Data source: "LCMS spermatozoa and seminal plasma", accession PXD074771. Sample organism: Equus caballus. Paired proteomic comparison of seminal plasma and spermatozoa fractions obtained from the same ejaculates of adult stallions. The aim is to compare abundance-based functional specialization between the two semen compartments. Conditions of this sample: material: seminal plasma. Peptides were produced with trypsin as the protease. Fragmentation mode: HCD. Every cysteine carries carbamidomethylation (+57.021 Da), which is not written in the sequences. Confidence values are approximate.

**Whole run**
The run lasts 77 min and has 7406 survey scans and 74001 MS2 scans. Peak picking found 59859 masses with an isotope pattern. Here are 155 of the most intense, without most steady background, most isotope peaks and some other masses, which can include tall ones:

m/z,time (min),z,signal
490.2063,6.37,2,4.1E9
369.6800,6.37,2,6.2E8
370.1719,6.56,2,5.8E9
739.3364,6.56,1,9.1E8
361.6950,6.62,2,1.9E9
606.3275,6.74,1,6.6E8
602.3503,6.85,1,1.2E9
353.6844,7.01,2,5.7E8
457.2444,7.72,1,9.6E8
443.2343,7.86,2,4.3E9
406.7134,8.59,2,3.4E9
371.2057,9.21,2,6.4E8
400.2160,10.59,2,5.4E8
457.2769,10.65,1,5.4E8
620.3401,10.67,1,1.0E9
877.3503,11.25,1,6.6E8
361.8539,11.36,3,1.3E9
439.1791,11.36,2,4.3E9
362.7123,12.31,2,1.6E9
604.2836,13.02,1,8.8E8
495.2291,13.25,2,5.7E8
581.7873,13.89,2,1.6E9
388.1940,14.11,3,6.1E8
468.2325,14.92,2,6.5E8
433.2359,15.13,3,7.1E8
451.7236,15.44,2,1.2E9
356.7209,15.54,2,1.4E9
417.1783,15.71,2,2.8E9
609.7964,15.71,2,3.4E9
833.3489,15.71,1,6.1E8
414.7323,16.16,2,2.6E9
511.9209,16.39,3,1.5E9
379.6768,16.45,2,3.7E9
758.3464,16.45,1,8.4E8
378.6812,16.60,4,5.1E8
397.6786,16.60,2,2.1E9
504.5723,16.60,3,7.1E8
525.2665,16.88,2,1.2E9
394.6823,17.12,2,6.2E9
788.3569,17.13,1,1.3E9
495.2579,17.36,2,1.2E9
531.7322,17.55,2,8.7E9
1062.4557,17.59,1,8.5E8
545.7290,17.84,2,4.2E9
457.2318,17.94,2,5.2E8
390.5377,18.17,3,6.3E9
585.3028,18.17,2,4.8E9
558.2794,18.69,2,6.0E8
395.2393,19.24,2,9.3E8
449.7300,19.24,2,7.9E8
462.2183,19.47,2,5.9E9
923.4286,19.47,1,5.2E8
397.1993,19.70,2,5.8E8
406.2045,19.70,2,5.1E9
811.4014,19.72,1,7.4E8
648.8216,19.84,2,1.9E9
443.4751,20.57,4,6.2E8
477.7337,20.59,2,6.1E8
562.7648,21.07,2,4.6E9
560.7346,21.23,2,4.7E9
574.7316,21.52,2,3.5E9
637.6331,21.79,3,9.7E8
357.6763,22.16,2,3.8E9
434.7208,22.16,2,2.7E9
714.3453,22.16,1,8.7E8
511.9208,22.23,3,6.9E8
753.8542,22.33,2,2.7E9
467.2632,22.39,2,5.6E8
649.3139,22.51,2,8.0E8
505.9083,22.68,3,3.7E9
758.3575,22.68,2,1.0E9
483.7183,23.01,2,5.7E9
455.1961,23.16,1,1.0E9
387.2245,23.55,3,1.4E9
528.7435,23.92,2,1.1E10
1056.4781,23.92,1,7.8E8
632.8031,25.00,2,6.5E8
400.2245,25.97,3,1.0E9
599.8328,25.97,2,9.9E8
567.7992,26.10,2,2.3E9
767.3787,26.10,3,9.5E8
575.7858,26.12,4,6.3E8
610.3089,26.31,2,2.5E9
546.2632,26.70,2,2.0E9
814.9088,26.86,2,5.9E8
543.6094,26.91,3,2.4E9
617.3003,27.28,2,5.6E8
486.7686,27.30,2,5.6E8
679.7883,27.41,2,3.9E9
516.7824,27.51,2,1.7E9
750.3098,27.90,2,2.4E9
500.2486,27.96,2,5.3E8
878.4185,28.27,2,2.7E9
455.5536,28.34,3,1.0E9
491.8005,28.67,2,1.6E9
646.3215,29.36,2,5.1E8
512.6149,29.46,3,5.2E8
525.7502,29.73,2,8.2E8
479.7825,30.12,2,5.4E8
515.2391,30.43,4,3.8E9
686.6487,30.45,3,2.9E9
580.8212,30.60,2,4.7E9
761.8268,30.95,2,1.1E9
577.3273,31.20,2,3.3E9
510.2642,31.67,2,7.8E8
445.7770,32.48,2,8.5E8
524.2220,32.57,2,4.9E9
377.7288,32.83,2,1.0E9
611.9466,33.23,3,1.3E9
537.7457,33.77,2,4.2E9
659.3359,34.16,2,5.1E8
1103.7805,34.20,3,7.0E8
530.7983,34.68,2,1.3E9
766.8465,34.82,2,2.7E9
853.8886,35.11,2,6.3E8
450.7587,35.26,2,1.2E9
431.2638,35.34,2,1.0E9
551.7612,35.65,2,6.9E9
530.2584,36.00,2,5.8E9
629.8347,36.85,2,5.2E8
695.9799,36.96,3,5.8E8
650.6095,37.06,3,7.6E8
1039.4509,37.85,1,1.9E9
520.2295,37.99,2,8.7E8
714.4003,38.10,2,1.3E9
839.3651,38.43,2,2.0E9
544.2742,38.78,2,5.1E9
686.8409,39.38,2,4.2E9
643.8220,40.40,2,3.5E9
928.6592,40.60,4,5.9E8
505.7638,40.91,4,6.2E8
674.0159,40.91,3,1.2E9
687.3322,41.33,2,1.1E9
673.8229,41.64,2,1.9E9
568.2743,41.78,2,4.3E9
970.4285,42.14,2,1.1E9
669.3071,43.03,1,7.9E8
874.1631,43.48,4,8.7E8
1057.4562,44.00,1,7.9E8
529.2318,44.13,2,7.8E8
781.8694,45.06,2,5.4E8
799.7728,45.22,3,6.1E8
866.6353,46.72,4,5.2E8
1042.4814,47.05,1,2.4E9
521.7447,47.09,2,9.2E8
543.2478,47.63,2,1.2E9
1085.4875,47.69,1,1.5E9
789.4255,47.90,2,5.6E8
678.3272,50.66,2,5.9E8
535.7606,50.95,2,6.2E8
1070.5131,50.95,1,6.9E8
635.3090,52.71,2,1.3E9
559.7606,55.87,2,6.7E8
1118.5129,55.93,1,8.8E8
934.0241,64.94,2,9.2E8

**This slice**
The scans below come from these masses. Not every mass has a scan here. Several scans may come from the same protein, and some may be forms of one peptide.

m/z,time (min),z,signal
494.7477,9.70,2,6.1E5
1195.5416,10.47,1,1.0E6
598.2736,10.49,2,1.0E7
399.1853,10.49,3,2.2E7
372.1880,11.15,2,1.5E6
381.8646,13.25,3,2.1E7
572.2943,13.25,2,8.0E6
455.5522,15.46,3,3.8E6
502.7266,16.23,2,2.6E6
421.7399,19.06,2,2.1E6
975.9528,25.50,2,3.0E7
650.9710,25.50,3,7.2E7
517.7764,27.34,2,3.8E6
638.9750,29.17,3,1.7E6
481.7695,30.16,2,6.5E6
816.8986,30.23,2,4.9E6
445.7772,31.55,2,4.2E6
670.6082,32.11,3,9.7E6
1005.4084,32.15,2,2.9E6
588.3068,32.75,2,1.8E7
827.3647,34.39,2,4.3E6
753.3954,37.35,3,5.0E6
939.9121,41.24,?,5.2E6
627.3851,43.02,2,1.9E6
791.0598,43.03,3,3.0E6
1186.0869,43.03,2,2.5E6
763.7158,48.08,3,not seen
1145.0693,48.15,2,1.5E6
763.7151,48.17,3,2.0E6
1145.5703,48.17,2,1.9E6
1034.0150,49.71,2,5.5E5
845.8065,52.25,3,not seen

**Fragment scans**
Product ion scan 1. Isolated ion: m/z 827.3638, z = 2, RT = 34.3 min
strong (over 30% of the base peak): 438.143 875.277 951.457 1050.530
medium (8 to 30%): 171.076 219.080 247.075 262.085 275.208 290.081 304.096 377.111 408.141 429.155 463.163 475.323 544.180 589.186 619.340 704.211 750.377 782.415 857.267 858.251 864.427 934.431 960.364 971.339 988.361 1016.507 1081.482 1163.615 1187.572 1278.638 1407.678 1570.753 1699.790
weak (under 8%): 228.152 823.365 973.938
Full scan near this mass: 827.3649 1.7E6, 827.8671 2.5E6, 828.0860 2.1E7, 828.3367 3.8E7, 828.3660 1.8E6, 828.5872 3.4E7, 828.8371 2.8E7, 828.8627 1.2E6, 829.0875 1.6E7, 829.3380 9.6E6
Peaks accounted for: 1407.678 = y13; 1187.572 = y11; 219.080 = a2; 304.096 = b3; 782.415 = y7; 247.075 = b2; 1016.507 = y9; 619.340 = y6
Top candidate: DMGYGNSFYSSQGIK
Conf.: good, 90%
Source protein: Transmembrane protease serine 2 (TMPRSS2, A0A3Q2KVY5)
Likely co-fragmented peptide: CPGNCDNGLCTNSCEYEDLVSNCDSLKK, 4+, precursor 828.09. Ions: 275.208 = y2; 429.155 = b4; 475.323 = y4; 589.186 = b5; 704.211 = b6; 864.427 = y7; 875.277 = b8; 951.457 = y8; 988.361 = b9; 1050.530 = y9; 1163.615 = y10; 1278.638 = y11; 1570.753 = y13; 1699.790 = y14

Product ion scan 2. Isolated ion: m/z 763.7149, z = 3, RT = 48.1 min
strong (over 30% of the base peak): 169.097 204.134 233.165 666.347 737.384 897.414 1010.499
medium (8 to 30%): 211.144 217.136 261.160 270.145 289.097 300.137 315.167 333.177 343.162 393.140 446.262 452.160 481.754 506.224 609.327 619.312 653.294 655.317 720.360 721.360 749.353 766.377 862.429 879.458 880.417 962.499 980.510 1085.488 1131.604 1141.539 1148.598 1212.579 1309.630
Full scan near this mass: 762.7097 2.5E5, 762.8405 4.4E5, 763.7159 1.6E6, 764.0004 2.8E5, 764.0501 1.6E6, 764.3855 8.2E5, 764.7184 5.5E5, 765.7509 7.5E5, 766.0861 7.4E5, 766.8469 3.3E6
Peaks accounted for: 897.414 = y8; 737.384 = y7; 666.347 = y6; 233.165 = a2; 1010.499 = y9; 204.134 = y2; 169.097 = internal-PA; 1309.630 = y12; 1141.539 = y10; 393.140 = internal-YND; 446.262 = y4; 766.377 = b6; 333.177 = y3; 300.137 = internal-PAM; 261.160 = b2; 653.294 = b5; 655.317 = y12²⁺; 980.510 = b8; 315.167 = y3-H2O; 506.224 = internal-IYND; 962.499 = b8-H2O; 879.458 = b7; 1148.598 = b10; 1212.579 = y11; 609.327 = y5; 749.353 = b6-NH3; 270.145 = internal-TPA; 343.162 = internal-NDL; 289.097 = internal-CAG; 452.160 = internal-CAGY; 720.360 = y7-NH3; 862.429 = b7-NH3
Top candidate: FIYNDLITPAMICAGYLEGK
Conf.: firm, 99%
Source protein: Transmembrane protease serine 2 (TMPRSS2, A0A3Q2KVY5)

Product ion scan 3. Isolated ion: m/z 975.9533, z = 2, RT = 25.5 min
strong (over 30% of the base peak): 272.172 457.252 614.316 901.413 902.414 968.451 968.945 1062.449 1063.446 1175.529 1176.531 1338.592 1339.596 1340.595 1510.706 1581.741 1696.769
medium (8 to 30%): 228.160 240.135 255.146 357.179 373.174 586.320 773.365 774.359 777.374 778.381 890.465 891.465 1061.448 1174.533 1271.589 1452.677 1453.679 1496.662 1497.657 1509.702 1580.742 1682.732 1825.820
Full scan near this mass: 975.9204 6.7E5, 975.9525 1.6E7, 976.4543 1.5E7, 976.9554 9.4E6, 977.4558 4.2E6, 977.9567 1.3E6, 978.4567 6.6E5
Peaks accounted for: 457.252 = y4; 272.172 = y2; 901.413 = y9; 614.316 = b6; 373.174 = b3; 240.135 = b2-H2O; 777.374 = b7; 1061.448 = y10; 586.320 = a6; 255.146 = y2-NH3; 890.465 = b8; 357.179 = internal-DAGL; 1174.533 = y11; 773.365 = y7
Top candidate: KEDAGLYLCGANSDGQPR
Conf.: tentative, 40%

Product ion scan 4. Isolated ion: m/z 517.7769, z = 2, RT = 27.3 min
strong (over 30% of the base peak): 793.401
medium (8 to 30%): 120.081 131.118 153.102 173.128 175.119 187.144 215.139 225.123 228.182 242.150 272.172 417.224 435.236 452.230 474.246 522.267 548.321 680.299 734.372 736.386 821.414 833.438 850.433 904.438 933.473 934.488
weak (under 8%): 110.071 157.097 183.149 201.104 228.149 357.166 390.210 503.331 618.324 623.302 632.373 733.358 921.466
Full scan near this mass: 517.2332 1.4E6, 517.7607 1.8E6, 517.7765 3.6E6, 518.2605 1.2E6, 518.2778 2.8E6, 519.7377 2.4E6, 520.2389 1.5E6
Peaks accounted for: 793.401 = y7; 904.438 = y8-NH3; 242.150 = b2; 736.386 = y6; 225.123 = b2-NH3; 272.172 = y2; 435.236 = y3; 417.224 = y3-H2O; 548.321 = y4; 175.119 = y1; 921.466 = y8
Top candidate: LQGGMLYPR
Conf.: firm, 99%
Source protein: Beta-glucuronidase (GUSB, F7CWM6)

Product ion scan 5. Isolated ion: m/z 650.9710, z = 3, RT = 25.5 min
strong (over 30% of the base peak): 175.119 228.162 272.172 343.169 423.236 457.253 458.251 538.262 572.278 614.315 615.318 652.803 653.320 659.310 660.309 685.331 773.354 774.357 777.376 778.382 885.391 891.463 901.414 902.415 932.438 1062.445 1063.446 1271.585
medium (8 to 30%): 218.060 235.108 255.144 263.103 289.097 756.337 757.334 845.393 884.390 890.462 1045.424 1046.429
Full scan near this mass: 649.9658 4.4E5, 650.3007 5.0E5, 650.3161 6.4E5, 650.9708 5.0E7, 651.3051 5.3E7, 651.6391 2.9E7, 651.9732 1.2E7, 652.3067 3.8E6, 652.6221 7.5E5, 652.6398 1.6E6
Peaks accounted for: 777.376 = b7; 457.253 = y4; 272.172 = y2; 773.354 = y7; 614.315 = b6; 659.310 = y6; 901.414 = y9; 572.278 = y5; 175.119 = y1; 890.462 = b8; 255.144 = y2-NH3; 884.390 = y9-NH3; 289.097 = internal-CGA
Top candidate: KEDAGLYLCGANSDGQPR
Conf.: fair, 75%

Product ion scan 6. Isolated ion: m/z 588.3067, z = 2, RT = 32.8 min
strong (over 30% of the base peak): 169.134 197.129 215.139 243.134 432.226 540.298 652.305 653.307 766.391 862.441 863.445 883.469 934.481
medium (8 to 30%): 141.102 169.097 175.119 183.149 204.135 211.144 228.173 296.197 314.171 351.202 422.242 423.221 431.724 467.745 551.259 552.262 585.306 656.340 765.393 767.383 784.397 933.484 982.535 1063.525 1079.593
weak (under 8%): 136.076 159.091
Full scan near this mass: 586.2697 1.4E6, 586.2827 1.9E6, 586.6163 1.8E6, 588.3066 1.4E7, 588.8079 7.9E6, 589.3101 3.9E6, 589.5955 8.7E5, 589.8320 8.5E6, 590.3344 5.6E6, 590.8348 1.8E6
Peaks accounted for: 243.134 = b2; 215.139 = a2; 652.305 = y5; 862.441 = y7; 431.724 = y7²⁺; 765.393 = y6; 175.119 = y1; 933.484 = y8; 551.259 = y4; 314.171 = b3
Top candidate: LEAPLTFNDR
Conf.: firm, 99%
Source protein: Transmembrane protease serine 2 (TMPRSS2, A0A3Q2KVY5)

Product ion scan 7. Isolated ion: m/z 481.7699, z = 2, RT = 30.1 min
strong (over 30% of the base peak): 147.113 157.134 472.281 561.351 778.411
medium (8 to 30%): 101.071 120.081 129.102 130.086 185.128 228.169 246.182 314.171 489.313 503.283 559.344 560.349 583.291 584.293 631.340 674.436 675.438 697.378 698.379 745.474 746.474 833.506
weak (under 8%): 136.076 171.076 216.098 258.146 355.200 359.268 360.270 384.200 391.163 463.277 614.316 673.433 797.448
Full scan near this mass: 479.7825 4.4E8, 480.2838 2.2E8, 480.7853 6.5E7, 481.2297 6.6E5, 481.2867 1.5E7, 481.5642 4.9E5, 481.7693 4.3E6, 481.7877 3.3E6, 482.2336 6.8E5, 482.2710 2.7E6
Peaks accounted for: 157.134 = a2; 778.411 = y6; 147.113 = y1; 120.081 = immonium F; 185.128 = b2; 129.102 = y1-H2O; 130.086 = y1-NH3; 631.340 = y5; 101.071 = immonium Q; 503.283 = y4; 614.316 = y5-NH3; 391.163 = internal-FQD; 258.146 = y2-NH3
Top candidate: ALFQDLQK
Conf.: fair, 70%
Close rivals: ALFQLNEK [speculative, 30%]
The evidence is split between these peptides.
Source protein: Ferritin light chain (FTL, P02791), if the peptide is right

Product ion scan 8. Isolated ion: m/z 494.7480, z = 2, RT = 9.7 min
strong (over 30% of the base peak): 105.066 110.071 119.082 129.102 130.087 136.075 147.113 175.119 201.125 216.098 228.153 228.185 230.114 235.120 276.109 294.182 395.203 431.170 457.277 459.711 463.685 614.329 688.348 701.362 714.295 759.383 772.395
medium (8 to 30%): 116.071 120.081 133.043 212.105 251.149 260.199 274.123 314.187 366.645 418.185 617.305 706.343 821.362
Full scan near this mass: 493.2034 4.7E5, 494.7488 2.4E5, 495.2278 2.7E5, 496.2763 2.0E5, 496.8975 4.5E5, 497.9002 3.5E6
Peaks accounted for: 431.170 = internal-QAAC; 147.113 = y1; 759.383 = y7; 129.102 = y1-H2O; 457.277 = y4; 688.348 = y6; 130.087 = y1-NH3; 230.114 = b2; 617.305 = y5; 133.043 = immonium C(cam); 212.105 = b2-H2O
Top candidate: TQAACPNVK
Conf.: firm, 99%
Source protein: VWFD domain-containing protein (A0A3Q2HF40)

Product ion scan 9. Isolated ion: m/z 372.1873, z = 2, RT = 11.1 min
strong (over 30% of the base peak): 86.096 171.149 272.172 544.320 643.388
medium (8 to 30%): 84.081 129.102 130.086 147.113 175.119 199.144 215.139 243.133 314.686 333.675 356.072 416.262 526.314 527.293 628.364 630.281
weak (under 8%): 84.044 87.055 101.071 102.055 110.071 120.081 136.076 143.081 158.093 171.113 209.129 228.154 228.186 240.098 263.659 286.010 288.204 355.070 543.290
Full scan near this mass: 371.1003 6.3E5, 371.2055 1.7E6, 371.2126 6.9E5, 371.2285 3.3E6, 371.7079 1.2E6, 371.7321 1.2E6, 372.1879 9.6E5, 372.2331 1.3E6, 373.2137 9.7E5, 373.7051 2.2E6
Peaks accounted for: 86.096 = immonium L/I; 272.172 = y2; 175.119 = y1; 630.281 = y6; 84.044 = immonium E-H2O; 102.055 = immonium E; 171.113 = b2; 158.093 = y1-NH3
Top candidate: LGEGDPR
Conf.: good, 95%
Source protein: alpha-mannosidase (MAN2C1, F6YTG8)

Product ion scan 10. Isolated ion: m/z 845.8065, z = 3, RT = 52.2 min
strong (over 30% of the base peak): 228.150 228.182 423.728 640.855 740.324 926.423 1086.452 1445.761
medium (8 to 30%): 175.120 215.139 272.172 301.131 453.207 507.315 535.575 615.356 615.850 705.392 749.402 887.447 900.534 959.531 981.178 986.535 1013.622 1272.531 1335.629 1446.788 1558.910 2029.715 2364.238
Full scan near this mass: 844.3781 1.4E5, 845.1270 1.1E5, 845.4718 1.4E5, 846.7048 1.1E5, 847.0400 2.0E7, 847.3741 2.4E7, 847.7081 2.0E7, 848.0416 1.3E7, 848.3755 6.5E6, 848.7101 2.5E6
Peaks accounted for: no assignments
Top candidate: none found

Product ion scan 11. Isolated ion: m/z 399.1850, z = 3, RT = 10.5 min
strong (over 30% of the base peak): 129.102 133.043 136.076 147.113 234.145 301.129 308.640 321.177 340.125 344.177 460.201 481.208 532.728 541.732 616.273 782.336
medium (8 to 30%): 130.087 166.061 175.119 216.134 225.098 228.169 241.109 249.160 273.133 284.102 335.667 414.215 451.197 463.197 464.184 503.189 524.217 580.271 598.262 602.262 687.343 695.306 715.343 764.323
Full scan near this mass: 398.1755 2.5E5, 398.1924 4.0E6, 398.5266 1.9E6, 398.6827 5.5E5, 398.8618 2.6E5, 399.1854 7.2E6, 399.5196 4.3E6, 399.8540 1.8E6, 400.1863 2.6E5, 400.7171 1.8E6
Peaks accounted for: 481.208 = y4; 782.336 = y7; 301.129 = internal-YH; 460.201 = y8²⁺; 616.273 = b5; 321.177 = y3; 541.732 = y9²⁺; 133.043 = immonium C(cam); 234.145 = y2; 129.102 = y1-H2O; 147.113 = y1; 532.728 = y9-H2O²⁺; 136.076 = immonium Y; 308.640 = b5²⁺; 340.125 = internal-HSD; 503.189 = internal-YHSD; 451.197 = y8-H2O²⁺; 414.215 = b3; 130.087 = y1-NH3; 580.271 = y5; 273.133 = internal-YH-CO; 715.343 = b6; 241.109 = y4²⁺; 464.184 = y4-NH3; 598.262 = b5-H2O; 695.306 = y6; 216.134 = y2-H2O; 764.323 = y7-H2O; 687.343 = a6; 249.160 = a2; 225.098 = internal-HS; 463.197 = y4-H2O
Top candidate: LYHSDVCSSK
Conf.: firm, 99%
Source protein: Transmembrane protease serine 2 (TMPRSS2, A0A3Q2KVY5)

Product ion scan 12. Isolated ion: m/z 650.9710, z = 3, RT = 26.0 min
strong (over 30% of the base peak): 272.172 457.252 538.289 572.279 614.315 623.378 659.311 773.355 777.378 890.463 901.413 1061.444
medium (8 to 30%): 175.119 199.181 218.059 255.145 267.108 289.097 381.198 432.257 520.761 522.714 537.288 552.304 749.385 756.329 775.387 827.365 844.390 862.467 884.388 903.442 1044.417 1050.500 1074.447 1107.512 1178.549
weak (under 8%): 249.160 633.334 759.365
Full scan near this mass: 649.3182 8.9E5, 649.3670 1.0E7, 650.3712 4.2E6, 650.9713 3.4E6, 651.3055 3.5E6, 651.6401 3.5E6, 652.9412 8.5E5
Peaks accounted for: 777.378 = b7; 901.413 = y9; 773.355 = y7; 457.252 = y4; 614.315 = b6; 659.311 = y6; 890.463 = b8; 1061.444 = y10; 272.172 = y2; 572.279 = y5; 884.388 = y9-NH3; 844.390 = y8; 756.329 = y7-NH3; 1044.417 = y10-NH3; 289.097 = internal-CGA; 218.059 = internal-CG; 1107.512 = b10; 255.145 = y2-NH3; 749.385 = a7; 175.119 = y1; 1050.500 = b9; 522.714 = y10-NH3²⁺; 827.365 = y8-NH3; 1178.549 = b11; 862.467 = a8; 759.365 = b7-H2O
Top candidate: KEDAGLYLCGANSDGQPR
Conf.: fair, 75%

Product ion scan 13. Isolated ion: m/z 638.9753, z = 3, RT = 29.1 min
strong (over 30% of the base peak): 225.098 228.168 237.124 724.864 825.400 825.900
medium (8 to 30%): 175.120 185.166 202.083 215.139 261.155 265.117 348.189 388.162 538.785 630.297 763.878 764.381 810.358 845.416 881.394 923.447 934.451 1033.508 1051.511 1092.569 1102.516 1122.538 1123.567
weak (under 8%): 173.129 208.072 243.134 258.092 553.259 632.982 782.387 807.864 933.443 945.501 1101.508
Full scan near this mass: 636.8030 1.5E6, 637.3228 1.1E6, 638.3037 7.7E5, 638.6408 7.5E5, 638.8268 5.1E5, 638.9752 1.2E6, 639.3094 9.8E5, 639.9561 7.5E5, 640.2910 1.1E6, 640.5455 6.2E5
Peaks accounted for: 225.098 = b2; 764.381 = y13²⁺ isotope; 845.416 = y14²⁺; 388.162 = b3; 763.878 = y13²⁺; 630.297 = y10²⁺; 1033.508 = y8-H2O; 923.447 = y7; 175.120 = y1; 810.358 = y6; 1051.511 = y8; 1122.538 = y9; 553.259 = y4
Top candidate: SHYPGLHAQLQEFACR with an M+1 precursor
Conf.: firm, 99%
Source protein: alpha-mannosidase (MAN2C1, F6YTG8)

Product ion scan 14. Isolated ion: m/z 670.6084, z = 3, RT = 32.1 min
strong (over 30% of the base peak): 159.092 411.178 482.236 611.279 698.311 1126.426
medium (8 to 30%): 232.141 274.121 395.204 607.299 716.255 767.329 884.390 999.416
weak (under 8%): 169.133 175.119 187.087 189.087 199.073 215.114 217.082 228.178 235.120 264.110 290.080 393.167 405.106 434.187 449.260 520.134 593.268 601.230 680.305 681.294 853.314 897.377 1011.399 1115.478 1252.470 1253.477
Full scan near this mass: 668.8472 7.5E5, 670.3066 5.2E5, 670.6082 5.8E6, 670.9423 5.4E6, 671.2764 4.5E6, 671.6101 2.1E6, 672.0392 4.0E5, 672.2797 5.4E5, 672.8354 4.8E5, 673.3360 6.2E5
Peaks accounted for: 698.311 = y6; 159.092 = immonium W; 482.236 = y4; 611.279 = y5; 411.178 = b3; 1126.426 = b9; 884.390 = y7; 395.204 = y3; 716.255 = internal-PVCEDD; 607.299 = b5; 232.141 = y2; 767.329 = b6; 274.121 = b2; 999.416 = y8; 175.119 = y1; 520.134 = internal-CEDD; 393.167 = b3-H2O; 680.305 = y6-H2O; 189.087 = internal-SE-CO; 593.268 = y5-H2O; 217.082 = internal-SE; 1011.399 = b8; 601.230 = internal-PVCED; 235.120 = internal-HP; 290.080 = internal-CE; 434.187 = y7-NH3²⁺; 405.106 = internal-CED; 215.114 = y2-NH3; 199.073 = internal-SE-H2O
Top candidate: SWHPVCEDDWSESYGR
Conf.: firm, 99%
Source protein: Transmembrane protease serine 2 (TMPRSS2, A0A3Q2KVY5)

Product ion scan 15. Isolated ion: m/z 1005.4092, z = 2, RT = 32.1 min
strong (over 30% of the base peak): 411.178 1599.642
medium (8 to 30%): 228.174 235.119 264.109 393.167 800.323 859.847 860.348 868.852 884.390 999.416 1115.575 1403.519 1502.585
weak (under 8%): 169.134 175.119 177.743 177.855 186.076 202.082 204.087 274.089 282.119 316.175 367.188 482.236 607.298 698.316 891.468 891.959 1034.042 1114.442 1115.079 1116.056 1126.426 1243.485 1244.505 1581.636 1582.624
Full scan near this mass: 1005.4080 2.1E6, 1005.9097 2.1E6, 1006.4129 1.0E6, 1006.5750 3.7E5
The same neutral mass as scan 14, at another charge and at about the same time. Recurring here: scan 14's b3, b5, b9, y1, y4, y6, y7 and y8.
Peaks accounted for: 1599.642 = y13; 411.178 = b3; 860.348 = y14-H2O²⁺ isotope; 868.852 = y14²⁺; 859.847 = y14-H2O²⁺; 393.167 = b3-H2O; 884.390 = y7; 1403.519 = y11; 800.323 = y13²⁺; 999.416 = y8; 235.119 = internal-HP; 1502.585 = y12; 482.236 = y4; 1114.442 = y9; 1243.485 = y10; 175.119 = y1; 607.298 = b5; 698.316 = y6; 1582.624 = y13-NH3; 1126.426 = b9; 1581.636 = y13-H2O
Top candidate: SWHPVCEDDWSESYGR
Conf.: firm, 99%
Source protein: Transmembrane protease serine 2 (TMPRSS2, A0A3Q2KVY5)

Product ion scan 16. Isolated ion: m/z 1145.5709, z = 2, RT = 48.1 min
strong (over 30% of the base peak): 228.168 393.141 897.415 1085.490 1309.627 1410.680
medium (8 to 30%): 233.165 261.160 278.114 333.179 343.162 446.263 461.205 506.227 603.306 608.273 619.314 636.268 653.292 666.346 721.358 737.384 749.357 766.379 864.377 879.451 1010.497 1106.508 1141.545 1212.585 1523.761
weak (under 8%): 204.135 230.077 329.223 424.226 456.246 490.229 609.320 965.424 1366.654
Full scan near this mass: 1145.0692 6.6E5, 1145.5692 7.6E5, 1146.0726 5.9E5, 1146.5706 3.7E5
Peaks accounted for: 1309.627 = y12; 1410.680 = y13; 393.141 = internal-YND; 897.415 = y8; 653.292 = b5; 261.160 = b2; 233.165 = a2; 1523.761 = y14; 506.227 = internal-IYND; 666.346 = y6; 343.162 = internal-NDL; 636.268 = b5-NH3; 1010.497 = y9; 737.384 = y7; 766.379 = b6; 749.357 = b6-NH3; 446.263 = y4; 1141.545 = y10; 333.179 = y3; 278.114 = internal-YN; 879.451 = b7; 1212.585 = y11; 204.135 = y2; 456.246 = internal-NDLI; 230.077 = internal-ND; 424.226 = b3; 609.320 = y5
Top candidate: FIYNDLITPAMICAGYLEGK with an M+1 precursor
Conf.: firm, 99%
Source protein: Transmembrane protease serine 2 (TMPRSS2, A0A3Q2KVY5)

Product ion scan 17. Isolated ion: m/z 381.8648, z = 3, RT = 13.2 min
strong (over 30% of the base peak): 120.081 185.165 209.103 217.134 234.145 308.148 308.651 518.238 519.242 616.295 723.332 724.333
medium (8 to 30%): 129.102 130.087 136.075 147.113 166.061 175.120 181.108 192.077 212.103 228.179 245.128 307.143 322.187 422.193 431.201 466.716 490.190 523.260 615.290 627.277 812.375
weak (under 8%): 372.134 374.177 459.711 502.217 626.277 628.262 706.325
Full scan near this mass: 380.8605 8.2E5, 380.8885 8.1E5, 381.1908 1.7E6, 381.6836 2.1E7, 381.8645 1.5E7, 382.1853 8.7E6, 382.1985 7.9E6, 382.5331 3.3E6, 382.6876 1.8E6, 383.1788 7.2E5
Peaks accounted for: 234.145 = y2; 723.332 = y6; 185.165 = a2; 129.102 = y1-H2O; 147.113 = y1; 422.193 = y7-NH3²⁺; 136.075 = immonium Y; 130.087 = y1-NH3; 626.277 = y5
Top candidate: VIAHPNYDSK
Conf.: good, 90%
Source protein: Transmembrane protease serine 2 (TMPRSS2, A0A3Q2KVY5)

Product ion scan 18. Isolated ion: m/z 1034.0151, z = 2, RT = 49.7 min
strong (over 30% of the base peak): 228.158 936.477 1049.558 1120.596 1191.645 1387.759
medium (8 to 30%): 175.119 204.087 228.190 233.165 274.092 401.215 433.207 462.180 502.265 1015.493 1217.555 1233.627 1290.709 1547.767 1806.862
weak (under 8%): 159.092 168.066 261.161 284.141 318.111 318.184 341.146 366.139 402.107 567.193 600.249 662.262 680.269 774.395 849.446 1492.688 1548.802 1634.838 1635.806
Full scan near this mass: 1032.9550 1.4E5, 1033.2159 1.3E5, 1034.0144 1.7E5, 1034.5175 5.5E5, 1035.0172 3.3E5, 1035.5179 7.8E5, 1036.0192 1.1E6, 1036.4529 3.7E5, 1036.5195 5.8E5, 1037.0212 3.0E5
Peaks accounted for: 1387.759 = y13; 1191.645 = y11; 1120.596 = y10; 936.477 = y8; 1049.558 = y9; 401.215 = y3; 1547.767 = y14; 502.265 = y4; 233.165 = a2; 175.119 = y1; 433.207 = b4; 1290.709 = y12; 1806.862 = y17; 774.395 = y14²⁺; 849.446 = y7; 662.262 = b6-H2O; 261.161 = b2; 680.269 = b6; 318.184 = b3; 1634.838 = y15
Top candidate: LFGDSCPVAALSSFLTPER
Conf.: firm, 99%
Source protein: alpha-mannosidase (MAN2C1, F6YTG8)

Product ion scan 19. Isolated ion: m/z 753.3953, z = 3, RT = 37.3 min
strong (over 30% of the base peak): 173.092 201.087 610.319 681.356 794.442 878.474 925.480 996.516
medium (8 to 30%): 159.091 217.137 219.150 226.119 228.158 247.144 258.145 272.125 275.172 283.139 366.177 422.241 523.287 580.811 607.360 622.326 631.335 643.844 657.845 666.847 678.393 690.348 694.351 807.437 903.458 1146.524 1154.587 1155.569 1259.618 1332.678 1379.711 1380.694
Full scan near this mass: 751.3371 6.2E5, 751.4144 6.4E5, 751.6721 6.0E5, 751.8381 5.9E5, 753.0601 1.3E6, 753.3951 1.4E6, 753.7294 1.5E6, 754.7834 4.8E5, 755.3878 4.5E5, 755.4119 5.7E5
Peaks accounted for: no assignments
Top candidate: not identified
A peptide near this m/z would explain some peaks: AEATALHLAPQGTAMIASTFQK, 3+, precursor 753.06. Ions: 201.087 = b2; 272.125 = b3; 275.172 = y2; 422.241 = y3; 523.287 = y4; 610.319 = y5; 681.356 = y6; 694.351 = b7; 794.442 = y7; 807.437 = b8; 878.474 = b9; 925.480 = y8; 996.516 = y9; 1154.587 = y11

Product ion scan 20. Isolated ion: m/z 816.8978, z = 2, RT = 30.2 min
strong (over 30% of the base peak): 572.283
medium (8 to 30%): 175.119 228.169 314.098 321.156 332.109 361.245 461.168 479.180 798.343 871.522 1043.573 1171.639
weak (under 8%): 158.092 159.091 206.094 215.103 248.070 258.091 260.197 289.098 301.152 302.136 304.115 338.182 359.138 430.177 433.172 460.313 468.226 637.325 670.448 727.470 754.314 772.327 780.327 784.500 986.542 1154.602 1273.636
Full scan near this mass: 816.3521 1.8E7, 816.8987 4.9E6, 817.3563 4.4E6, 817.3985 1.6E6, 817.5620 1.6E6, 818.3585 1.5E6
Peaks accounted for: 1043.573 = y11; 361.245 = y3; 871.522 = y9; 1171.639 = y12; 1154.602 = y12-NH3; 784.500 = y8; 986.542 = y10; 460.313 = y4; 215.103 = b2; 260.197 = y2; 727.470 = y7; 670.448 = y6; 302.136 = b3
Top candidate: VDSCQGDSGGPLVTLK
Conf.: firm, 99%
Source protein: Transmembrane protease serine 2 (TMPRSS2, A0A3Q2KVY5)

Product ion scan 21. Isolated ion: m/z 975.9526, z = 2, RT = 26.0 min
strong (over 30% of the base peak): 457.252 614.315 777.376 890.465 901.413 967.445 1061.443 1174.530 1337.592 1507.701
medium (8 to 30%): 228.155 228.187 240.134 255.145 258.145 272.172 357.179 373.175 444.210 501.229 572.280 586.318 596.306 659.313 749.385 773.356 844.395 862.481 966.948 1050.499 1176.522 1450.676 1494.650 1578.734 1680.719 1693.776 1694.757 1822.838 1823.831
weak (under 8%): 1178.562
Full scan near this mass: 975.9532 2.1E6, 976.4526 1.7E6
Peaks accounted for: 1061.443 = y10; 1337.592 = y12; 1174.530 = y11; 457.252 = y4; 901.413 = y9; 614.315 = b6; 1507.701 = y14; 777.376 = b7; 890.465 = b8; 967.445 = parent-NH3²⁺; 272.172 = y2; 373.175 = b3; 1578.734 = y15; 1494.650 = b14; 586.318 = a6; 1693.776 = y16; 1450.676 = y13; 773.356 = y7; 240.134 = b2-H2O; 966.948 = parent-H2O²⁺; 1050.499 = b9; 444.210 = b4; 255.145 = y2-NH3; 501.229 = b5; 844.395 = y8; 258.145 = b2; 749.385 = a7; 357.179 = internal-DAGL; 659.313 = y6; 596.306 = b6-H2O; 572.280 = y5; 1178.562 = b11
Top candidate: KEDAGLYLCGANSDGQPR
Conf.: fair, 75%

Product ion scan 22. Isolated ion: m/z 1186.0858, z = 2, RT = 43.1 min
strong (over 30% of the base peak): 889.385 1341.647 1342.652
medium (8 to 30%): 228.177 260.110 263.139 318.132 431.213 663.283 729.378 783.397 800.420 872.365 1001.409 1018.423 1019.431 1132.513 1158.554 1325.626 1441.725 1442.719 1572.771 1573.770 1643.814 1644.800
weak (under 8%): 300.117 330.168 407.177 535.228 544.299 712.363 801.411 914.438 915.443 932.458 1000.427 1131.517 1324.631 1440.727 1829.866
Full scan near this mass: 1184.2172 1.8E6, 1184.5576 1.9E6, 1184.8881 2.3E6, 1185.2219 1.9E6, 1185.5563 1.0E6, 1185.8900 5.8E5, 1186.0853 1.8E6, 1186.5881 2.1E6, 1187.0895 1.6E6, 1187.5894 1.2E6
Peaks accounted for: 1341.647 = y11; 889.385 = y7; 1018.423 = y8; 318.132 = b3; 431.213 = b4; 783.397 = b8-NH3; 800.420 = b8; 729.378 = b7; 663.283 = y5; 1001.409 = y8-NH3; 1132.513 = y9 isotope; 872.365 = y7-NH3; 1440.727 = y12; 300.117 = b3-H2O; 535.228 = y4; 1324.631 = y11-NH3; 712.363 = b7-NH3; 1131.517 = y9; 1000.427 = y8-H2O; 914.438 = y16²⁺; 544.299 = b5; 330.168 = internal-SEL
Top candidate: TSELLNAAMVPLIEPEQCNNK
Conf.: firm, 99%
Source protein: Transmembrane protease serine 2 (TMPRSS2, A0A3Q2KVY5)

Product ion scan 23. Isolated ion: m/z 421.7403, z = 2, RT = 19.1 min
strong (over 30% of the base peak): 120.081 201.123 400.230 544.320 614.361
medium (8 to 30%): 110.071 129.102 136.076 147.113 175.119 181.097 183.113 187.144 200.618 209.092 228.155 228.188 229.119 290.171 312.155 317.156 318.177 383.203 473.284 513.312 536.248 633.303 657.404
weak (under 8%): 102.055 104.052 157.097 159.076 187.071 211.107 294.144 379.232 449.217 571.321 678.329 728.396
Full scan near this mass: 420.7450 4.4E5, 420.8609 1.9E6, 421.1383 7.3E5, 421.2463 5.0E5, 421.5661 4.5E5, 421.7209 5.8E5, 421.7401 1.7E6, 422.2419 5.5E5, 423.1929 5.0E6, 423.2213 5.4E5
Peaks accounted for: 400.230 = y3; 614.361 = y5; 201.123 = a2; 175.119 = y1; 312.155 = b3-H2O; 513.312 = y4; 383.203 = y3-NH3; 229.119 = b2; 211.107 = b2-H2O; 102.055 = a1
Top candidate: EVTLPQR
Conf.: fair, 75%
Source protein: Beta-glucuronidase (GUSB, F7CWM6), if the peptide is right

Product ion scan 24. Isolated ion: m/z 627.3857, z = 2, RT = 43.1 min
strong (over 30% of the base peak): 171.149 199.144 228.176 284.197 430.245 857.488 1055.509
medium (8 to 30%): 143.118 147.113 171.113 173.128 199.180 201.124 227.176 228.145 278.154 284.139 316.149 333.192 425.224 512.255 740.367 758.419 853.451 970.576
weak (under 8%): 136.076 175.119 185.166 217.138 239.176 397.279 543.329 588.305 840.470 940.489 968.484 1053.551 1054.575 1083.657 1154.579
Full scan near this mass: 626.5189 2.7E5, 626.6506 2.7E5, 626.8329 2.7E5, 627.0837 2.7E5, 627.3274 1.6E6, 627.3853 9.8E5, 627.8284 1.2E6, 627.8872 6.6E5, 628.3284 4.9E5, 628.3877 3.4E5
Peaks accounted for: 430.245 = y3; 284.197 = b3; 857.488 = y7; 171.113 = b2; 143.118 = a2; 758.419 = y6; 970.576 = y8; 147.113 = y1; 333.192 = y2; 543.329 = y4; 1083.657 = y9; 397.279 = b4
Top candidate: GLLIVNTLPWK
Conf.: firm, 99%
Source protein: alpha-mannosidase (MAN2C1, F6YTG8)
Likely co-fragmented peptide: VVSDLIDSFMK, 2+, precursor 627.33. Ions: 199.144 = b2; 278.154 = y2; 425.224 = y3; 512.255 = y4; 740.367 = y6; 853.451 = y7; 1055.509 = y9; 1154.579 = y10

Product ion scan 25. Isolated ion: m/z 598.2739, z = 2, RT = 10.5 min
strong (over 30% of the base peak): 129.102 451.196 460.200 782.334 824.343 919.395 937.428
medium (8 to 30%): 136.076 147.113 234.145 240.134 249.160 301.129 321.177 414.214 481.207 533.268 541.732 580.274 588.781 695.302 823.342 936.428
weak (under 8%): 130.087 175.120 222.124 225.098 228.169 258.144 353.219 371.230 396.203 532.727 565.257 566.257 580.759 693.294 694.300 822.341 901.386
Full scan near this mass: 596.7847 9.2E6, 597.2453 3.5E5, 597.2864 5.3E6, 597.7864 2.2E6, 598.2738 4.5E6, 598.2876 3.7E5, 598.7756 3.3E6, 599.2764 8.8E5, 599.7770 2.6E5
The same neutral mass as scan 11, in a different charge state and at about the same time. Shared peaks include that scan's y2, y3, y4, y5, y6, y7, y8²⁺ and y9²⁺.
Peaks accounted for: 460.200 = y8²⁺; 782.334 = y7; 129.102 = y1-H2O; 919.395 = y8; 451.196 = y8-H2O²⁺; 249.160 = a2; 695.302 = y6; 136.076 = immonium Y; 414.214 = b3; 541.732 = y9²⁺; 580.274 = y5; 301.129 = internal-YH; 147.113 = y1; 481.207 = y4; 234.145 = y2; 321.177 = y3; 396.203 = b3-H2O; 532.727 = y9-H2O²⁺; 901.386 = y8-H2O; 130.087 = y1-NH3; 225.098 = internal-HS
Top candidate: LYHSDVCSSK
Conf.: firm, 99%
Source protein: Transmembrane protease serine 2 (TMPRSS2, A0A3Q2KVY5)

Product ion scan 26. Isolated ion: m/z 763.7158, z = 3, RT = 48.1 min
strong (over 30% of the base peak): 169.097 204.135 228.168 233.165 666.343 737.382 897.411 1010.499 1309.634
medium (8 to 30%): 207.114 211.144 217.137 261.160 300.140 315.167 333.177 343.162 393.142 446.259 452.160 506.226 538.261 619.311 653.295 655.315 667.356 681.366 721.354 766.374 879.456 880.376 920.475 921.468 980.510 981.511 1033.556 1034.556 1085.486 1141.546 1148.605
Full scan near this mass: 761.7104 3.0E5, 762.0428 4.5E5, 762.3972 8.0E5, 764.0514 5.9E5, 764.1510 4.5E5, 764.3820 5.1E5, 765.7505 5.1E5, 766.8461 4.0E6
Same precursor as scan 2 and at about the same time. Shared peaks include that scan's y4, y6, y7, y8, y9, y10, y12 and y12²⁺.
Peaks accounted for: 897.411 = y8; 233.165 = a2; 666.343 = y6; 1010.499 = y9; 737.382 = y7; 169.097 = internal-PA; 204.135 = y2; 1309.634 = y12; 393.142 = internal-YND; 315.167 = y3-H2O; 333.177 = y3; 300.140 = internal-PAM; 343.162 = internal-NDL; 261.160 = b2; 446.259 = y4; 653.295 = b5; 766.374 = b6; 1141.546 = y10; 981.511 = b8 isotope; 980.510 = b8; 452.160 = internal-CAGY; 506.226 = internal-IYND; 1148.605 = b10; 538.261 = b4; 655.315 = y12²⁺; 880.376 = y8-NH3; 879.456 = b7
Top candidate: FIYNDLITPAMICAGYLEGK
Conf.: firm, 99%
Source protein: Transmembrane protease serine 2 (TMPRSS2, A0A3Q2KVY5)

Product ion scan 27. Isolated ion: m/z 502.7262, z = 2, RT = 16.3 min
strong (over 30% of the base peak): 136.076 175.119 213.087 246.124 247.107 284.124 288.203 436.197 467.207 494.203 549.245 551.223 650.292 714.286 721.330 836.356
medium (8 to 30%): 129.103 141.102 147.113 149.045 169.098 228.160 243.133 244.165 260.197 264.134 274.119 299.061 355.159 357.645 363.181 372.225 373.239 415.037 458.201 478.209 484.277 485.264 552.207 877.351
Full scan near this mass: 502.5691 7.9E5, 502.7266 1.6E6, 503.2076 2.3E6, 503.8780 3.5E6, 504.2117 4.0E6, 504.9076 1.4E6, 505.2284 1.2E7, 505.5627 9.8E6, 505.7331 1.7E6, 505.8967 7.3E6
Peaks accounted for: 836.356 = y8; 467.207 = y9²⁺; 721.330 = y7; 650.292 = y6; 549.245 = y5; 284.124 = b3; 175.119 = y1; 141.102 = a2; 363.181 = y3; 169.098 = b2; 478.209 = y4; 458.201 = y9-H2O²⁺; 355.159 = b4
Top candidate: APDATADMGR
Conf.: firm, 99%
Source protein: alpha-mannosidase (MAN2C1, F6YTG8)
Likely co-fragmented peptide: QYYDCTR, 2+, precursor 503.21. Ions: 436.197 = y3; 551.223 = y4; 714.286 = y5; 877.351 = y6

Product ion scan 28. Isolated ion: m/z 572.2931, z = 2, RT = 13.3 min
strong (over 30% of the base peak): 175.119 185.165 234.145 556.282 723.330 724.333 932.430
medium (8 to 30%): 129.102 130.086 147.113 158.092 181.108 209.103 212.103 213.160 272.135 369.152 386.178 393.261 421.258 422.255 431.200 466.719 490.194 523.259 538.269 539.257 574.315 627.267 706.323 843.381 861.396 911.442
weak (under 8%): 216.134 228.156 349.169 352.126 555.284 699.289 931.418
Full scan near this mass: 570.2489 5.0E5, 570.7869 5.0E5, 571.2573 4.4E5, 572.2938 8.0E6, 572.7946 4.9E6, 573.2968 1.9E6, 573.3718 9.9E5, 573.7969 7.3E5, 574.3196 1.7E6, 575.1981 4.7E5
Same neutral mass as scan 17, at another charge and at about the same time. Shared peaks include scan 17's y1, y2 and y6.
Peaks accounted for: 234.145 = y2; 723.330 = y6; 185.165 = a2; 129.102 = y1-H2O; 213.160 = b2; 393.261 = a4; 421.258 = b4; 490.194 = internal-PNYD; 147.113 = y1; 130.086 = y1-NH3; 216.134 = y2-H2O; 931.418 = y8; 349.169 = y3
Top candidate: VIAHPNYDSK
Conf.: firm, 99%
Source protein: Transmembrane protease serine 2 (TMPRSS2, A0A3Q2KVY5)

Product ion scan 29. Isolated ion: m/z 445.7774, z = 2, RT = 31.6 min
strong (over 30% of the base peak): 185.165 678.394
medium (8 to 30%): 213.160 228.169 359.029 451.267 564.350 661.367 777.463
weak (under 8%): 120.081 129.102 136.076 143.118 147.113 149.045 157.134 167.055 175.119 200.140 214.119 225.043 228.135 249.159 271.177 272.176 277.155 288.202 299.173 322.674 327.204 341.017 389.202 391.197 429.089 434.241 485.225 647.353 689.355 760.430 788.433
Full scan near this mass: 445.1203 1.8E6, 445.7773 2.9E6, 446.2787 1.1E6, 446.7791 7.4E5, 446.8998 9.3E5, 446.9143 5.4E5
Peaks accounted for: 678.394 = y5; 185.165 = a2; 777.463 = y6; 213.160 = b2; 564.350 = y4; 451.267 = y3; 661.367 = y5-NH3; 175.119 = y1; 327.204 = b3; 288.202 = y2; 391.197 = internal-NLY; 200.140 = internal-NL-CO; 136.076 = immonium Y; 760.430 = y6-NH3; 271.177 = y2-NH3; 228.135 = internal-NL; 434.241 = y3-NH3; 214.119 = internal-VN; 277.155 = internal-LY; 249.159 = internal-LY-CO
Top candidate: LVNLYLR
Conf.: firm, 99%
Source protein: Ferritin light chain (FTL, P02791)

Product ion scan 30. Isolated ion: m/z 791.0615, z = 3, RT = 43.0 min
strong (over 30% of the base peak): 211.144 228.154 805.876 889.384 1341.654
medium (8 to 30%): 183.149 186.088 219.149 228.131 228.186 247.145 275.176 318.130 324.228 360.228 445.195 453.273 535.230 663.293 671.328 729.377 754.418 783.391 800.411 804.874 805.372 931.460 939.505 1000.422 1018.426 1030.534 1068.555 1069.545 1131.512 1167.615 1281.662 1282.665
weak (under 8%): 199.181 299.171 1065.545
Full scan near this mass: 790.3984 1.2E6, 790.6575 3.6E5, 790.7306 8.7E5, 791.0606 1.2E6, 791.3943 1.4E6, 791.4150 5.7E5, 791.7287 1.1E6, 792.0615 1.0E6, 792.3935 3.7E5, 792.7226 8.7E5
Same neutral mass as scan 22, in a different charge state and at about the same time. Recurring here: that scan's b7, b8, y4, y5, y7, y8, y9 and y11.
Peaks accounted for: 889.384 = y7; 1341.654 = y11; 211.144 = internal-PL; 445.195 = y7²⁺; 1018.426 = y8; 186.088 = internal-NA; 1131.512 = y9; 183.149 = internal-PL-CO; 671.328 = y11²⁺; 453.273 = internal-PLIE; 800.411 = b8; 783.391 = b8-NH3; 1030.534 = b10; 931.460 = b9; 1000.422 = y8-H2O; 318.130 = b3; 663.293 = y5; 535.230 = y4; 324.228 = internal-PLI; 729.377 = b7; 299.171 = internal-LNA
Top candidate: TSELLNAAMVPLIEPEQCNNK
Conf.: firm, 99%
Source protein: Transmembrane protease serine 2 (TMPRSS2, A0A3Q2KVY5)

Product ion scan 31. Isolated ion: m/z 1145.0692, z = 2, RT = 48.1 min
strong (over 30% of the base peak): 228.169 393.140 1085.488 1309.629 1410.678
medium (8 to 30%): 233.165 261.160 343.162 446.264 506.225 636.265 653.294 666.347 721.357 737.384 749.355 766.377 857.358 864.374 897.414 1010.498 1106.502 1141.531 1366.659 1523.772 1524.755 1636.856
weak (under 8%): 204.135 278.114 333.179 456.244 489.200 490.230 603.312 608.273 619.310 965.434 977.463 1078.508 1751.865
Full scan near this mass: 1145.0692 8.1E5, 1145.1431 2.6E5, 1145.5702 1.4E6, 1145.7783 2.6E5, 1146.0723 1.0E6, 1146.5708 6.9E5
Same neutral mass as scan 2, at another charge and at about the same time. Shared peaks include scan 2's y3, y4, y6, y7, y8, y9, y10 and y12.
Peaks accounted for: 1309.629 = y12; 1410.678 = y13; 393.140 = internal-YND; 1523.772 = y14; 897.414 = y8; 653.294 = b5; 261.160 = b2; 233.165 = a2; 506.225 = internal-IYND; 666.347 = y6; 1010.498 = y9; 737.384 = y7; 766.377 = b6; 343.162 = internal-NDL; 636.265 = b5-NH3; 749.355 = b6-NH3; 1141.531 = y10; 1636.856 = y15; 446.264 = y4; 278.114 = internal-YN; 456.244 = internal-NDLI; 204.135 = y2; 333.179 = y3; 1751.865 = y16
Top candidate: FIYNDLITPAMICAGYLEGK
Conf.: firm, 99%
Source protein: Transmembrane protease serine 2 (TMPRSS2, A0A3Q2KVY5)

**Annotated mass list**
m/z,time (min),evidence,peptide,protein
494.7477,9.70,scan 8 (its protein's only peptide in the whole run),TQAACPNVK,VWFD domain-containing protein (A0A3Q2HF40) (rests on one peptide)
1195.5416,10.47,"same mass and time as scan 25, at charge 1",LYHSDVCSSK,TMPRSS2
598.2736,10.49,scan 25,LYHSDVCSSK,TMPRSS2
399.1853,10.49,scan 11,LYHSDVCSSK,TMPRSS2
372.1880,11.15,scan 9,LGEGDPR,MAN2C1
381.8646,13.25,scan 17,VIAHPNYDSK,TMPRSS2
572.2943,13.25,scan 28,VIAHPNYDSK,TMPRSS2
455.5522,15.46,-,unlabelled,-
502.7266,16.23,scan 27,APDATADMGR,MAN2C1
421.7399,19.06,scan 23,EVTLPQR (uncertain),"GUSB, if the peptide is right"
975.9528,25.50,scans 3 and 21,KEDAGLYLCGANSDGQPR (uncertain),-
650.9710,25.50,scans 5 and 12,KEDAGLYLCGANSDGQPR (uncertain),-
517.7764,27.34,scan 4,LQGGMLYPR,GUSB
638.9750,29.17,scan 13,SHYPGLHAQLQEFACR with an M+1 precursor,MAN2C1
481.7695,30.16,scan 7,ALFQDLQK (uncertain),"FTL, if the peptide is right"
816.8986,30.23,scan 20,VDSCQGDSGGPLVTLK,TMPRSS2
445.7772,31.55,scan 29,LVNLYLR,FTL
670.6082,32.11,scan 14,SWHPVCEDDWSESYGR,TMPRSS2
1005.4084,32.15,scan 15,SWHPVCEDDWSESYGR,TMPRSS2
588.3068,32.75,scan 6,LEAPLTFNDR,TMPRSS2
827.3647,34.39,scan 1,DMGYGNSFYSSQGIK,TMPRSS2
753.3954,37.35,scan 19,unlabelled,-
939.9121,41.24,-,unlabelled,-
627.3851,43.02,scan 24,GLLIVNTLPWK,MAN2C1
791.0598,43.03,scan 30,TSELLNAAMVPLIEPEQCNNK,TMPRSS2
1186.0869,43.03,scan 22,TSELLNAAMVPLIEPEQCNNK,TMPRSS2
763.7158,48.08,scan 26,FIYNDLITPAMICAGYLEGK,TMPRSS2
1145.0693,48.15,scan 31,FIYNDLITPAMICAGYLEGK,TMPRSS2
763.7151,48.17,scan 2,FIYNDLITPAMICAGYLEGK,TMPRSS2
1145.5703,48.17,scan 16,FIYNDLITPAMICAGYLEGK with an M+1 precursor,TMPRSS2
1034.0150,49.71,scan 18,LFGDSCPVAALSSFLTPER,MAN2C1
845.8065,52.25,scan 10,unlabelled,-

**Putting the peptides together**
- Scans 1, 2, 6, 11, 14, 15, 16, 17, 20, 22, 25, 26, 28, 30 and 31: 8 peptides of Transmembrane protease serine 2 (TMPRSS2, A0A3Q2KVY5). These scans cover residues 127-142, 147-161, 185-194, 289-298, 309-318 and 351-407 of its 450 residues.
- Scans 9, 13, 18, 24 and 27: 5 peptides of alpha-mannosidase (MAN2C1, F6YTG8). These scans cover residues 37-55, 136-142, 310-325, 625-635 and 859-868 of its 1007 residues.